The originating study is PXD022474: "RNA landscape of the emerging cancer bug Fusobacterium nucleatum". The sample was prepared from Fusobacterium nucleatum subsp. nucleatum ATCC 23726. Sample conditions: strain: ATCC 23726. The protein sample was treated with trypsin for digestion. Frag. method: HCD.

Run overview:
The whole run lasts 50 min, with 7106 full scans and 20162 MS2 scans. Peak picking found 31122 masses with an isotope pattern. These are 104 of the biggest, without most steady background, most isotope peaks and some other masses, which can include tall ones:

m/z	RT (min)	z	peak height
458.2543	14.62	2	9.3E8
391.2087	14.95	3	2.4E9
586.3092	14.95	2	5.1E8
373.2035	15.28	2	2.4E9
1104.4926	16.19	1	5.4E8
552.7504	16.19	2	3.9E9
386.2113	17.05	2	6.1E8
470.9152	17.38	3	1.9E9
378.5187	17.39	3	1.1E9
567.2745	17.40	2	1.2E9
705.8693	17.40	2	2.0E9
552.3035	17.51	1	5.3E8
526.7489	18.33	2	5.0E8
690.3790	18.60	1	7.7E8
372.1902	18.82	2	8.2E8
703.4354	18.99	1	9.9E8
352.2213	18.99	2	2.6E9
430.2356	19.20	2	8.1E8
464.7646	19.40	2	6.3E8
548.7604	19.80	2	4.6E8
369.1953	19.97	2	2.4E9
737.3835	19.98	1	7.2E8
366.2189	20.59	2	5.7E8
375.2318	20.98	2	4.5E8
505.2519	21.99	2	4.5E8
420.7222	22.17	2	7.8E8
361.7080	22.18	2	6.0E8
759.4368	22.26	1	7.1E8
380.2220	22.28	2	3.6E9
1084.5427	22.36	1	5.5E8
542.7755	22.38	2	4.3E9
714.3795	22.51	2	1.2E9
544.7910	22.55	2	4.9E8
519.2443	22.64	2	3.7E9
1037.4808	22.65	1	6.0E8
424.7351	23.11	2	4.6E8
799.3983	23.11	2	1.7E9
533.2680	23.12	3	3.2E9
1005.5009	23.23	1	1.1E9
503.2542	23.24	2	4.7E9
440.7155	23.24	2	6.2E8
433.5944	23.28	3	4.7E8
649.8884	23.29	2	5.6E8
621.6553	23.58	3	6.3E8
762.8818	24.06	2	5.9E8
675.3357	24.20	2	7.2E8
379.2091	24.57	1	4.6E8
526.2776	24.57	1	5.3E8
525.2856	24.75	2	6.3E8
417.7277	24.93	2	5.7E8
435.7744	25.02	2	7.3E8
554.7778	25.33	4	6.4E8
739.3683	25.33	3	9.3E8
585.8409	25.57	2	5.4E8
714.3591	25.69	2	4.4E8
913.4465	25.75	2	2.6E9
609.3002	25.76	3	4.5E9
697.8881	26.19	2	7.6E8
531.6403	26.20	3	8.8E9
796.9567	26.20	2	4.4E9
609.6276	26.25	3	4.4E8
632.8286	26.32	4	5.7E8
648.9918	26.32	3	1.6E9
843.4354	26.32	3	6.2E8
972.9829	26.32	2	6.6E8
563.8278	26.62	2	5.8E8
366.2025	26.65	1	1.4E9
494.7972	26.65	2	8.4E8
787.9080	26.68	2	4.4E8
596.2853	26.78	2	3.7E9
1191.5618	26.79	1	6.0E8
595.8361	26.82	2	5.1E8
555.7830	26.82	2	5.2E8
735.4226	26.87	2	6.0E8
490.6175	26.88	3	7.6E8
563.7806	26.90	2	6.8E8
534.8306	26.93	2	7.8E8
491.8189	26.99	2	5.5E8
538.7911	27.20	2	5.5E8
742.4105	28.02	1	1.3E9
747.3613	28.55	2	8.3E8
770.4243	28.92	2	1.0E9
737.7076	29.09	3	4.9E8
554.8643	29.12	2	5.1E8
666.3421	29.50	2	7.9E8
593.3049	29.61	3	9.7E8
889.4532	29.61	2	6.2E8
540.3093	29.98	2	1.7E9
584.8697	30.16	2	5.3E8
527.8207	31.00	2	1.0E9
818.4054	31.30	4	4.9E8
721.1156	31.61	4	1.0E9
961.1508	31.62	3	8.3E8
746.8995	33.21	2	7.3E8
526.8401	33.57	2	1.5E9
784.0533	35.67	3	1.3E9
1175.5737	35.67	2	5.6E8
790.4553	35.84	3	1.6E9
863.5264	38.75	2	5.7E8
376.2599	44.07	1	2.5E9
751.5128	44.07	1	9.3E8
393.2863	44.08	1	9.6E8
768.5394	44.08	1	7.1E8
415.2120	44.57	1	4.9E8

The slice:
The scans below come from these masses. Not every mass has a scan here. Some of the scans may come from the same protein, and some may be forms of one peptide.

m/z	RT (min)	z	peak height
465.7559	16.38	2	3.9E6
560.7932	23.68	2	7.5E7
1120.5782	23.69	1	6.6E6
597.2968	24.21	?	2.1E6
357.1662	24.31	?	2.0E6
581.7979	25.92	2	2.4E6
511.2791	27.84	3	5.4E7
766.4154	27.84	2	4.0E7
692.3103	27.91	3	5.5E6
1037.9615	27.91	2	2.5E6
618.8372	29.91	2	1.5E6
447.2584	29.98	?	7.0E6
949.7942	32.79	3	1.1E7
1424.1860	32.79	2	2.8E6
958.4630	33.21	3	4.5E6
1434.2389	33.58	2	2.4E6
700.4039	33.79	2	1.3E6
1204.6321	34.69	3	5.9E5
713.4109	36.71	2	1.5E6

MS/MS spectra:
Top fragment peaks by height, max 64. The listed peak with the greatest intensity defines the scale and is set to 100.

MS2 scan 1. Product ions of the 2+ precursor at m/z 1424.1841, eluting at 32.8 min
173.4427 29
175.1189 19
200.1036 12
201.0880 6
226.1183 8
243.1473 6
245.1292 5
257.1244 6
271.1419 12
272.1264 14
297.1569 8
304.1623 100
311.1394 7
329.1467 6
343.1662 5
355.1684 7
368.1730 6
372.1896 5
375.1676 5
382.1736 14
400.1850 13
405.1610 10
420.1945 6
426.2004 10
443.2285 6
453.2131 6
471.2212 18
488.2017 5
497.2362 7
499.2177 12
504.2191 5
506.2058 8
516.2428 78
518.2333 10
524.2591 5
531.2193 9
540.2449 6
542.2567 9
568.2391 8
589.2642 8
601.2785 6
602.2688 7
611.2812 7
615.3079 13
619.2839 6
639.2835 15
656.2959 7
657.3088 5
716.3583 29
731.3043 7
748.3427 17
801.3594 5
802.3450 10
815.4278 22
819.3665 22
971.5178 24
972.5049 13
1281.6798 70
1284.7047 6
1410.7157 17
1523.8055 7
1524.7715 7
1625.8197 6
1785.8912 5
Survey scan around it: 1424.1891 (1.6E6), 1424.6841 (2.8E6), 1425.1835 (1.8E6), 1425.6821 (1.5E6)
Peak identities: 175.1189: y1; 200.1036: b3; 201.0880: AE internal; 243.1473: a4; 245.1292: PF internal; 257.1244: AAN internal; 271.1419: b4; 272.1264: AAE internal; 304.1623: y2; 329.1467: GAAE internal; 372.1896: a5; 375.1676: NYP internal; 382.1736: b5-H2O; 400.1850: b5; 405.1610: PFC[+57.0215] internal; 443.2285: a6; 453.2131: b6-H2O; 471.2212: b6; 499.2177: y4-NH3; 506.2058: PFC[+57.0215]T internal; 516.2428: y4; 542.2567: b7; 615.3079: y5; 639.2835: b8-NH3; 656.2959: b8; 716.3583: y6; 801.3594: b9-H2O; 802.3450: b9-NH3; 815.4278: y7; 819.3665: b9; 971.5178: y9; 1281.6798: y12; 1410.7157: y13; 1523.8055: y14
Sequences that fit: {"AGAAEAANYPFC[+57.0215]TIEPNVGVVTVPDER": "99%"}
Source protein: Ribosome-binding ATPase YchF (ychF, D5RB30)

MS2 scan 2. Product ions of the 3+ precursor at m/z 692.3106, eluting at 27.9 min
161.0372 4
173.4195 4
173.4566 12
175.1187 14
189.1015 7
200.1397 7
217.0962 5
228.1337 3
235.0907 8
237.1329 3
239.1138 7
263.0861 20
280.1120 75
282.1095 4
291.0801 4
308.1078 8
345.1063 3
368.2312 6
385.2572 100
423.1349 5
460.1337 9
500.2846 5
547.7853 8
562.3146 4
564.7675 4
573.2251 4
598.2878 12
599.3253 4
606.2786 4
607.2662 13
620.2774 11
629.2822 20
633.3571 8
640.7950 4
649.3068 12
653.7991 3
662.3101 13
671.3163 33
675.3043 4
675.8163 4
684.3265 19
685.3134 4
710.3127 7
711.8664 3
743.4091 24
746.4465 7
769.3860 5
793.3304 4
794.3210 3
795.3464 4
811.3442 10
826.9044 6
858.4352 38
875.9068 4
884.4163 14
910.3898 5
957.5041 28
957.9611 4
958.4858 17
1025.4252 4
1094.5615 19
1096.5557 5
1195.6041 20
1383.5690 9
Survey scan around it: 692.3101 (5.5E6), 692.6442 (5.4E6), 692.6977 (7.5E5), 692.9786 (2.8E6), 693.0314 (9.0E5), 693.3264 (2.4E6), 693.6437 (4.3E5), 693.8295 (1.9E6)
Peak identities: 175.1187: y1; 200.1397: NI-CO internal; 228.1337: NI internal; 239.1138: TH internal; 280.1120: a2; 308.1078: b2; 345.1063: DDN internal; 368.2312: y3-NH3; 385.2572: y3; 423.1349: b3; 460.1337: DDDN internal; 500.2846: y4; 547.7853: y10 2+; 711.8664: y13 2+; 743.4091: y7; 769.3860: y14 2+; 826.9044: y15 2+; 858.4352: y8; 875.9068: y16-NH3 2+; 884.4163: y16 2+; 957.5041: y9; 1094.5615: y10; 1195.6041: y11
Sequences that fit: {"C[+57.0215]FDDDNITHVDGSVDPLR": "99%"}
Source protein: Ribosome-binding ATPase YchF (ychF, D5RB30)

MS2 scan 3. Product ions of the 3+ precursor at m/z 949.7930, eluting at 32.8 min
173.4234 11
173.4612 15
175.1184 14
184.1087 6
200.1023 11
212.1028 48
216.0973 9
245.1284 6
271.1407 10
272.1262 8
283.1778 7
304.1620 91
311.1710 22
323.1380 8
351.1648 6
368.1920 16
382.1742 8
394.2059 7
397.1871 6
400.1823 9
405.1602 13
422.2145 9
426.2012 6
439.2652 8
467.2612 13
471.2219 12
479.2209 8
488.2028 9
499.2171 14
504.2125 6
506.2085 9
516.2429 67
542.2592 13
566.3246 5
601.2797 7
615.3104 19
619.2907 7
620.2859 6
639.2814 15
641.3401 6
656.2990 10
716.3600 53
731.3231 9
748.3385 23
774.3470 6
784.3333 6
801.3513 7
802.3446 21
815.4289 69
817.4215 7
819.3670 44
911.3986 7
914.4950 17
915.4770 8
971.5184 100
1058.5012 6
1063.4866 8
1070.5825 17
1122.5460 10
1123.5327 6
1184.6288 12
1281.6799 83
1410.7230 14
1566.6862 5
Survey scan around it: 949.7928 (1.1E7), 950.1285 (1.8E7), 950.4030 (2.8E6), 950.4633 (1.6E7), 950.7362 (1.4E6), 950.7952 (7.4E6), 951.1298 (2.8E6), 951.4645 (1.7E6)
Same neutral mass as scan 1, in a different charge state and at about the same time. Recurring here: scan 1's y2, y4, y5, y6, y7, y9, y12 and y13.
Peak identities: 175.1184: y1; 184.1087: PN-CO internal; 200.1023: b3; 212.1028: PN internal; 245.1284: PF internal; 271.1407: b4; 272.1262: AAE internal; 304.1620: y2; 311.1710: PNV internal; 368.1920: PNVG internal; 382.1742: b5-H2O; 400.1823: b5; 405.1602: PFC[+57.0215] internal; 467.2612: PNVGV internal; 471.2219: b6; 499.2171: y4-NH3; 504.2125: C[+57.0215]TIE internal; 506.2085: PFC[+57.0215]T internal; 516.2429: y4; 542.2592: b7; 615.3104: y5; 619.2907: PFC[+57.0215]TI internal; 639.2814: b8-NH3; 641.3401: y12 2+; 656.2990: b8; 716.3600: y6; 748.3385: PFC[+57.0215]TIE internal; 801.3513: b9-H2O; 802.3446: b9-NH3; 815.4289: y7; 819.3670: b9; 914.4950: y8; 971.5184: y9; 1063.4866: b11; 1070.5825: y10; 1184.6288: y11; 1281.6799: y12; 1410.7230: y13; 1566.6862: b15
Sequences that fit: {"AGAAEAANYPFC[+57.0215]TIEPNVGVVTVPDER": "99%"}
Source protein: Ribosome-binding ATPase YchF (ychF, D5RB30)

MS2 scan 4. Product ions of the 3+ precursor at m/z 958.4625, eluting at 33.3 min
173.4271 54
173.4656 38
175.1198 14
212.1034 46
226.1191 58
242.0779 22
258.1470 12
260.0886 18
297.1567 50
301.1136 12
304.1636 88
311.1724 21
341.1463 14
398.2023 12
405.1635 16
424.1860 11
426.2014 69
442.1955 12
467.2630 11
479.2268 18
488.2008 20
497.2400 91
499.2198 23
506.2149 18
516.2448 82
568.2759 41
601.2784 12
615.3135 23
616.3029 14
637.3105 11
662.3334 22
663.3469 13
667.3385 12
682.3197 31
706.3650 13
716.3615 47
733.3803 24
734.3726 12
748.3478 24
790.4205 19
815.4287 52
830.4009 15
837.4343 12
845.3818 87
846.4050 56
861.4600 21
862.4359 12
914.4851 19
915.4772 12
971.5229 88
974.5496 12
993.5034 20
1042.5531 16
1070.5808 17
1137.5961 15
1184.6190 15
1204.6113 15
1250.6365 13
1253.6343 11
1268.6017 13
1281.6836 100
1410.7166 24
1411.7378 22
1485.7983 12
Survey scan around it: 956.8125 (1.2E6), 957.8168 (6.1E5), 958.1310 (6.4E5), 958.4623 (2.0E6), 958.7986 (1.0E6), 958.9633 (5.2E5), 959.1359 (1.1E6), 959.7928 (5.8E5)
Compared with scan 3, the neutral mass is about 26.01 Da heavier. Shared peaks include scan 3's y5, y6, y7, y9, y10, y11, y12 and y13. Moved by the same mass: that scan's b4 to 297.1567, b5 to 426.2014, b6 to 497.2400, b7 to 568.2759, b8 to 682.3197.
Peak identities: 175.1198: y1; 212.1034: PN internal; 226.1191: b3; 297.1567: b4; 304.1636: y2; 311.1724: PNV internal; 341.1463: EPN internal; 398.2023: a5; 405.1635: PFC[+57.0215] internal; 426.2014: b5; 467.2630: PNVGV internal; 479.2268: b6-H2O; 497.2400: b6; 499.2198: y4-NH3; 516.2448: y4; 568.2759: b7; 615.3135: y5; 682.3197: b8; 716.3615: y6; 815.4287: y7; 845.3818: b9; 971.5229: y9; 1070.5808: y10; 1184.6190: y11; 1281.6836: y12; 1410.7166: y13
Sequences that fit: {"[+26.0157]-AGAAEAANYPFC[+57.0215]TIEPNVGVVTVPDER": "90%"}
Source protein: Ribosome-binding ATPase YchF (ychF, D5RB30)

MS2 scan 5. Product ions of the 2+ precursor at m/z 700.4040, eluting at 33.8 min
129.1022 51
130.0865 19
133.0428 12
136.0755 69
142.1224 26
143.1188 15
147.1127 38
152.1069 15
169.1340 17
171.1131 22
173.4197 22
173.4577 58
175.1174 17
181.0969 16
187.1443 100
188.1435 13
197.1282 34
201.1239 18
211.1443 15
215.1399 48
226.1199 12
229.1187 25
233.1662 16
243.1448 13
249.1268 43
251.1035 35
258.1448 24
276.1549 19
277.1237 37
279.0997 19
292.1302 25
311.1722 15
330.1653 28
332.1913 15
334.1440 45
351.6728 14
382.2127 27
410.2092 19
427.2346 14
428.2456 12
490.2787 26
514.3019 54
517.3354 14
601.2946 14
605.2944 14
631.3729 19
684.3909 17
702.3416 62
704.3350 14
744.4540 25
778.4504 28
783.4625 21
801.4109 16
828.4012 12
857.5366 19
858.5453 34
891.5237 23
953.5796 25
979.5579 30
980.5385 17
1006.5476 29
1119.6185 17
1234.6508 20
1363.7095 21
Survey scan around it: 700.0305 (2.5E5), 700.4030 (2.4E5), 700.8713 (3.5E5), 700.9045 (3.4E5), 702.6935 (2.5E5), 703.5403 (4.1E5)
Peak identities: 129.1022: y1-H2O; 130.0865: y1-NH3; 147.1127: y1; 249.1268: a2; 277.1237: b2; 334.1440: b3; 514.3019: y5; 684.3909: y7; 783.4625: y8; 953.5796: y10
Sequences that fit: {"M[+31.9898]IGIGIVGLPNVGK": "80%", "another sequence or form": "20%"}
Source protein: Ribosome-binding ATPase YchF (ychF, D5RB30), if the peptide is right

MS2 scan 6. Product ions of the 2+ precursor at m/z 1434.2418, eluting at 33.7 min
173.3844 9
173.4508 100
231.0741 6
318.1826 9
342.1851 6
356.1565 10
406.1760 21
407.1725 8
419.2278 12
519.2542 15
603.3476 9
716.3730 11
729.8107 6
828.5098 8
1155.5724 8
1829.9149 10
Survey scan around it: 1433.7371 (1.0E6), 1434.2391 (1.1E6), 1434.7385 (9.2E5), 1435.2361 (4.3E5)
Peak identities: 318.1826: y3; 406.1760: b3; 419.2278: y4; 519.2542: b4; 603.3476: y6; 716.3730: b6-NH3
Sequences that fit: {"NYQLLTLKPM[+15.9949]IFAANVAEDDLATGNK with an M+1 precursor": "60%", "another sequence or form": "40%"}
Source protein: Ribosome-binding ATPase YchF (ychF, D5RB30), if the peptide is right

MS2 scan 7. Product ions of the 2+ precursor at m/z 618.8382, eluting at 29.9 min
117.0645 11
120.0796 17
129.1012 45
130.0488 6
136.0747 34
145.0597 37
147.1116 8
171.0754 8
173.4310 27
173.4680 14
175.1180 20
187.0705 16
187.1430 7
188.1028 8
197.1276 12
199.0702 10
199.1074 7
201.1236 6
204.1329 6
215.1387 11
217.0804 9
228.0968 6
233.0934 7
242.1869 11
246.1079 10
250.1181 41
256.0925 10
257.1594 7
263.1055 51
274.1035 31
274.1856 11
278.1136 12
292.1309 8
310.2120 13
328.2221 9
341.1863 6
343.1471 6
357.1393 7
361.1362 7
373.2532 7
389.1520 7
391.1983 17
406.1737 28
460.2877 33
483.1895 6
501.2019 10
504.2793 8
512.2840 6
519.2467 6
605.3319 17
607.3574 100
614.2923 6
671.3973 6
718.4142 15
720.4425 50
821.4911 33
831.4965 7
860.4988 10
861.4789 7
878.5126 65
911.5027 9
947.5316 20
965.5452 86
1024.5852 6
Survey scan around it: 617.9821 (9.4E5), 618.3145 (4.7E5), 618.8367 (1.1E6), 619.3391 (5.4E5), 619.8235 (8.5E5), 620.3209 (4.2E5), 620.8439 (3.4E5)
Peak identities: 136.0747: imm. Y; 199.1074: y2-CH4SO; 250.1181: a2; 263.1055: y2; 278.1136: b2; 310.2120: LLT-H2O internal; 328.2221: LLT internal; 389.1520: b3-NH3; 391.1983: y3; 406.1737: b3; 504.2793: y4; 519.2467: b4; 605.3319: y5; 718.4142: y6; 831.4965: y7
Sequences that fit: {"NYQLLTLKPM[+15.9949]": "70%", "NYQLLTLKP[+15.9949]M": "25%"}
Same sequence; the site is what is uncertain.
Source protein: Ribosome-binding ATPase YchF (ychF, D5RB30)

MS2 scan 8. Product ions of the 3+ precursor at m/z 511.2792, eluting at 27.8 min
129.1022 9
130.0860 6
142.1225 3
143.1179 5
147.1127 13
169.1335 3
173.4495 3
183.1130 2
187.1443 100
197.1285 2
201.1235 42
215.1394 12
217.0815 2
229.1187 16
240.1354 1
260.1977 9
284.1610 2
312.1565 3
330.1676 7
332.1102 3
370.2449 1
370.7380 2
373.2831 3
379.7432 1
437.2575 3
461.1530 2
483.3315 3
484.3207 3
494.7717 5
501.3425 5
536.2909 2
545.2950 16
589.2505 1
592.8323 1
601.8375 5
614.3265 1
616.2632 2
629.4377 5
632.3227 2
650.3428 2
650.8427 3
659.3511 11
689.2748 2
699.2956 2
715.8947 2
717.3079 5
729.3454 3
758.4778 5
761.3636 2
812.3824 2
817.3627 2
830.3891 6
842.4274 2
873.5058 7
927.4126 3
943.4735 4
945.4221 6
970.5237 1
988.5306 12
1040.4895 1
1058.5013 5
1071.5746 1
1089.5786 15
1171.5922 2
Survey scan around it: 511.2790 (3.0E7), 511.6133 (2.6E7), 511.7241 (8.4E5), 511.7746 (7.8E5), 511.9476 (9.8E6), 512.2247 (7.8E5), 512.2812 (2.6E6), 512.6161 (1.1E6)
Peak identities: 129.1022: y1-H2O; 130.0860: y1-NH3; 147.1127: y1; 187.1443: y3 2+; 197.1285: b2-H2O; 201.1235: LD-CO internal; 215.1394: b2; 217.0815: TD internal; 229.1187: LD internal; 260.1977: y2; 312.1565: b3-H2O; 330.1676: b3; 332.1102: TDD internal; 370.2449: KQI internal; 370.7380: y6-H2O 2+; 373.2831: y3; 379.7432: y6 2+; 437.2575: y7 2+; 461.1530: TDDE internal; 483.3315: y4-H2O; 484.3207: y4-NH3; 494.7717: y8 2+; 501.3425: y4; 536.2909: y9-H2O 2+; 545.2950: y9 2+; 592.8323: y10-H2O 2+; 601.8375: y10 2+; 629.4377: y5; 650.3428: y11-H2O 2+; 650.8427: y11-NH3 2+; 659.3511: y11 2+; 715.8947: y12 2+; 758.4778: y6; 873.5058: y7; 970.5237: y8-H2O; 988.5306: y8; 1071.5746: y9-H2O; 1089.5786: y9
Sequences that fit: {"TLDLTDDEKQILK": "99%"}
Source protein: Ribosome-binding ATPase YchF (ychF, D5RB30)

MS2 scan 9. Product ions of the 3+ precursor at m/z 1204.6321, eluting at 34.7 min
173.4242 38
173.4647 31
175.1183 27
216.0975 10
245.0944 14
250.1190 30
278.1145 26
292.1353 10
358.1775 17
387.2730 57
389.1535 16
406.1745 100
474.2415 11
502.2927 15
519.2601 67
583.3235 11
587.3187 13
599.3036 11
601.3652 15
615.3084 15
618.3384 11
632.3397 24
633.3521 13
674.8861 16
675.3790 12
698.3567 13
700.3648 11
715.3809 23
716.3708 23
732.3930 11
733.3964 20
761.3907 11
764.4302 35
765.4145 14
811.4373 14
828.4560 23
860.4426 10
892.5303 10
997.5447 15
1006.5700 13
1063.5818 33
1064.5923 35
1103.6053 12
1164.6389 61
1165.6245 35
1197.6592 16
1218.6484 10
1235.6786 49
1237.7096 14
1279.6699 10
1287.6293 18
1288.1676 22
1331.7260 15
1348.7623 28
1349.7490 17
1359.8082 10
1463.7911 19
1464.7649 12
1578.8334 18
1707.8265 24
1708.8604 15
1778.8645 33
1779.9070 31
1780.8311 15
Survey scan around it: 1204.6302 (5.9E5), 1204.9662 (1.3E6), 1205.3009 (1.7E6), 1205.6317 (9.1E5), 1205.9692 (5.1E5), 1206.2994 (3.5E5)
Peak identities: 175.1183: y1; 245.0944: PM[+15.9949] internal; 250.1190: a2; 278.1145: b2; 358.1775: PM[+15.9949]I internal; 387.2730: y3; 406.1745: b3; 502.2927: y4; 519.2601: b4; 601.3652: y5; 615.3084: b5-NH3; 618.3384: y11 2+; 632.3397: b5; 674.8861: y12 2+; 715.3809: b6-H2O; 716.3708: b6-NH3; 732.3930: y13 2+; 733.3964: b6; 764.4302: y6; 828.4560: b7-H2O; 892.5303: y7; 1006.5700: y8; 1063.5818: y9; 1064.5923: y9 isotope; 1164.6389: y10; 1218.6484: b10; 1235.6786: y11; 1331.7260: b11; 1348.7623: y12; 1463.7911: y13; 1578.8334: y14; 1707.8265: y15; 1778.8645: y16
Sequences that fit: {"NYQLLTLKPM[+15.9949]IFAANVAEDDLATGNKYVDLVR": "99%"}
Source protein: Ribosome-binding ATPase YchF (ychF, D5RB30)

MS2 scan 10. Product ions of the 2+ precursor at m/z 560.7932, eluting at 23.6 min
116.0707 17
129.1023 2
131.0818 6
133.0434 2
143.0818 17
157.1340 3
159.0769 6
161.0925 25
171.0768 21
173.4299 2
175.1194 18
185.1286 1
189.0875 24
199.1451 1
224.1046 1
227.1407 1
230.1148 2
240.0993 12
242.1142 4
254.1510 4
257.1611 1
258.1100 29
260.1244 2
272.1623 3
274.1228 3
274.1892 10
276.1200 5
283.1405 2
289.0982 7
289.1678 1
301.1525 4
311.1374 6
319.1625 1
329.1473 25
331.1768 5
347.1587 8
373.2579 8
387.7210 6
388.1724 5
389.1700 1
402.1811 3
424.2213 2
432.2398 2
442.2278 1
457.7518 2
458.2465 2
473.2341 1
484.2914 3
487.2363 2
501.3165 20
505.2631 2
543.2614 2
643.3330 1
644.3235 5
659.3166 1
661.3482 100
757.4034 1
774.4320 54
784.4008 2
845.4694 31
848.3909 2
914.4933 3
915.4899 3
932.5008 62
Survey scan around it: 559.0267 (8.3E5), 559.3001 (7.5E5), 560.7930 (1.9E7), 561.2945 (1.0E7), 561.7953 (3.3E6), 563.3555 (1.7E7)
Peak identities: 131.0818: SA-CO internal; 133.0434: imm. C(cam); 157.1340: AI-CO internal; 159.0769: SA internal; 161.0925: a2; 171.0768: b2-H2O; 175.1194: y1; 185.1286: AI internal; 189.0875: b2; 199.1451: VV internal; 242.1142: TSA-H2O internal; 254.1510: SAI-H2O internal; 257.1611: y2-NH3; 258.1100: b3-H2O; 260.1244: TSA internal; 272.1623: SAI internal; 274.1228: IC[+57.0215] internal; 274.1892: y2; 276.1200: b3; 289.0982: C[+57.0215]Q internal; 319.1625: a4; 329.1473: b4-H2O; 331.1768: y5 2+; 347.1587: b4; 373.2579: y3; 387.7210: y6 2+; 402.1811: IC[+57.0215]Q internal; 442.2278: b5-H2O; 457.7518: y8-H2O 2+; 484.2914: y4-NH3; 487.2363: C[+57.0215]QVV internal; 501.3165: y4; 644.3235: y5-NH3; 661.3482: y5; 757.4034: y6-NH3; 774.4320: y6; 845.4694: y7; 914.4933: y8-H2O; 915.4899: y8-H2O isotope; 932.5008: y8
Sequences that fit: {"STSAIC[+57.0215]QVVR": "99%"}
Source protein: Ribosome-binding ATPase YchF (ychF, D5RB30)

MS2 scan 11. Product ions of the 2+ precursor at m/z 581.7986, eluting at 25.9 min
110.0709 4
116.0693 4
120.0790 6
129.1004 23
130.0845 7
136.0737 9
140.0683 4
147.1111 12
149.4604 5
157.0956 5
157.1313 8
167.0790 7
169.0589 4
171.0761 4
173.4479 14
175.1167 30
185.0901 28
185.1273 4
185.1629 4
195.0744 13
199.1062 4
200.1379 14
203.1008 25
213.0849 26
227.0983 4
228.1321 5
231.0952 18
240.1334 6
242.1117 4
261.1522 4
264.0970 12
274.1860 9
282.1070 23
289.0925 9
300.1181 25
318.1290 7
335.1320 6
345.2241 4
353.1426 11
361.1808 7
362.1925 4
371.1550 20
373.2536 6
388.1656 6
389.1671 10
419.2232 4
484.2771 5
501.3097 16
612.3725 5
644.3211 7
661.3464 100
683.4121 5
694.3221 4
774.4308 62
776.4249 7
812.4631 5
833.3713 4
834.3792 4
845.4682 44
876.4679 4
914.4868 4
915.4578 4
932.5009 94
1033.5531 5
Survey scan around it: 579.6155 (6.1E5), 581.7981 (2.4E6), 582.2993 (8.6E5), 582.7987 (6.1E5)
Compared with scan 10, this peptide measures about 42.01 Da heavier. Shared peaks include scan 10's y1, y2, y3, y4, y5, y6, y7 and y8. Moved by the same mass: that scan's b2 to 231.0952, b3 to 318.1290, b4 to 389.1671.
Peak identities: 175.1167: y1; 185.1273: AI internal; 200.1379: QV-CO internal; 203.1008: a2; 213.0849: b2-H2O; 228.1321: QV internal; 231.0952: b2; 274.1860: y2; 300.1181: b3-H2O; 318.1290: b3; 371.1550: b4-H2O; 373.2536: y3; 388.1656: C[+57.0215]QV internal; 389.1671: b4; 501.3097: y4; 644.3211: y5-NH3; 661.3464: y5; 774.4308: y6; 845.4682: y7; 914.4868: y8-H2O; 915.4578: y8-NH3; 932.5009: y8; 1033.5531: y9
Sequences that fit: {"[+42.0106]-STSAIC[+57.0215]QVVR": "85%", "another sequence or form": "15%"}
Source protein: Ribosome-binding ATPase YchF (ychF, D5RB30)

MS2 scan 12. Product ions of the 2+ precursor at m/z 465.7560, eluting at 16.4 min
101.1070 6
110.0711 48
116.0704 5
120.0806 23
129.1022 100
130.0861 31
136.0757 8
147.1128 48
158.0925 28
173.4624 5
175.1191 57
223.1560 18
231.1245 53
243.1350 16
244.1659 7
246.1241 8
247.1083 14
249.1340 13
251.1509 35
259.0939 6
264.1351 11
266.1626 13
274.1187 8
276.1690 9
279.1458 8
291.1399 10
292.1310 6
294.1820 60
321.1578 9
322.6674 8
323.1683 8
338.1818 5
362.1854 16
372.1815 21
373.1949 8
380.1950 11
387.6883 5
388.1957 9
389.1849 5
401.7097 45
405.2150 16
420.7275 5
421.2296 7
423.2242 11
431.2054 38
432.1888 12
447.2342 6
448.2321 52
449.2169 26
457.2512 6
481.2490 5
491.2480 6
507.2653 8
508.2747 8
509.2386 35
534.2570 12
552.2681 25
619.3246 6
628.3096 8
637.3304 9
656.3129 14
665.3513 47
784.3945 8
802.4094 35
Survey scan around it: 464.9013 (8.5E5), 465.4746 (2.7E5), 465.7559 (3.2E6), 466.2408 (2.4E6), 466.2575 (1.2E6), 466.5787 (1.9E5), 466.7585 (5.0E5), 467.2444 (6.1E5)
Peak identities: 101.1070: a1; 110.0711: imm. H; 120.0806: imm. F; 129.1022: y1-H2O; 130.0861: y1-NH3; 147.1128: y1; 249.1340: b2-NH3; 266.1626: b2; 276.1690: y2-H2O; 294.1820: y2; 362.1854: HLE-H2O internal; 380.1950: HLE internal; 401.7097: y6 2+; 405.2150: y3-H2O; 423.2242: y3; 509.2386: HLEE internal; 534.2570: y4-H2O; 552.2681: y4; 619.3246: b5-H2O; 637.3304: b5; 665.3513: y5; 784.3945: b6; 802.4094: y6
Sequences that fit: {"KHLEEFK": "99%"}
Source protein: Ribosome-binding ATPase YchF (ychF, D5RB30)

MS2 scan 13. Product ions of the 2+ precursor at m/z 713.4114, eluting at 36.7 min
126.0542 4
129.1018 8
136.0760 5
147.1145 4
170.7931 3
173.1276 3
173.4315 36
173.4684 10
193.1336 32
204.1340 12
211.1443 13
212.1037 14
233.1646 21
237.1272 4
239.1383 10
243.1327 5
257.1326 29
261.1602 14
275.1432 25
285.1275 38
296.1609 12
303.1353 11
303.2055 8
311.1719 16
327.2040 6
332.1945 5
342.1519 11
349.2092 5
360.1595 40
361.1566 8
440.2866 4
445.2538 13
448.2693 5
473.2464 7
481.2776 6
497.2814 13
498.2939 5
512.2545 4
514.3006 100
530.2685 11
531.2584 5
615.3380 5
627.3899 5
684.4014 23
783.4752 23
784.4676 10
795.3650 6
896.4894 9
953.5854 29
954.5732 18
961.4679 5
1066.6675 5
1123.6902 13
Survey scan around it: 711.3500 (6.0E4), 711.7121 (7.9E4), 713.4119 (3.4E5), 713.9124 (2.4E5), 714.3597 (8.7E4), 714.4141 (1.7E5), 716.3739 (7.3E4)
Peak identities: 129.1018: y1-H2O; 147.1145: y1; 204.1340: y2; 211.1443: LP internal; 212.1037: PN internal; 239.1383: b2-CH4SO; 275.1432: a2; 285.1275: b2-H2O; 296.1609: b3-CH4SO; 303.1353: b2; 303.2055: y3; 311.1719: PNV internal; 327.2040: GIVG internal; 342.1519: b3-H2O; 360.1595: b3; 445.2538: a4; 473.2464: b4; 497.2814: y5-NH3; 512.2545: b5-H2O; 514.3006: y5; 530.2685: b5; 627.3899: y6; 684.4014: y7; 783.4752: y8; 953.5854: y10; 1066.6675: y11; 1123.6902: y12
Sequences that fit: {"[+42.0106]-M[+15.9949]IGIGIVGLPNVGK": "99%"}
Source protein: Ribosome-binding ATPase YchF (ychF, D5RB30)

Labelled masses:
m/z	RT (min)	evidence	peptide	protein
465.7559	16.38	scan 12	KHLEEFK	ychF
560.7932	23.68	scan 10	STSAIC[+57.0215]QVVR	ychF
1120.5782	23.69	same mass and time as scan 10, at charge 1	STSAIC[+57.0215]QVVR	ychF
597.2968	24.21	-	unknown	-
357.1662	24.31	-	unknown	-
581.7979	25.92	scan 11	[+42.0106]-STSAIC[+57.0215]QVVR	ychF
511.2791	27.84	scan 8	TLDLTDDEKQILK	ychF
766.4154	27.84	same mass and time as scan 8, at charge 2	TLDLTDDEKQILK	ychF
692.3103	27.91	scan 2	C[+57.0215]FDDDNITHVDGSVDPLR	ychF
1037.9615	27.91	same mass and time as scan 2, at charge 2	C[+57.0215]FDDDNITHVDGSVDPLR	ychF
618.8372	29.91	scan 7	NYQLLTLKPM[+15.9949] (site uncertain)	ychF
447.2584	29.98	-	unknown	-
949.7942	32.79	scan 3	AGAAEAANYPFC[+57.0215]TIEPNVGVVTVPDER	ychF
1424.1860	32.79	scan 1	AGAAEAANYPFC[+57.0215]TIEPNVGVVTVPDER	ychF
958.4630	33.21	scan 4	[+26.0157]-AGAAEAANYPFC[+57.0215]TIEPNVGVVTVPDER	ychF
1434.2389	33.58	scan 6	NYQLLTLKPM[+15.9949]IFAANVAEDDLATGNK with an M+1 precursor (uncertain)	ychF, if the peptide is right
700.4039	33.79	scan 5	M[+31.9898]IGIGIVGLPNVGK (uncertain)	ychF, if the peptide is right
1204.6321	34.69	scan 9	NYQLLTLKPM[+15.9949]IFAANVAEDDLATGNKYVDLVR	ychF
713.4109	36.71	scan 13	[+42.0106]-M[+15.9949]IGIGIVGLPNVGK	ychF

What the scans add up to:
- Scans 1, 2, 3, 4, 7, 8, 9, 10, 11, 12 and 13: 8 peptides of Ribosome-binding ATPase YchF (ychF, D5RB30). These scans cover residues 1-14, 24-50, 96-123, 170-176 and 180-224 of its 364 residues. Scans 5 and 6 may belong here too.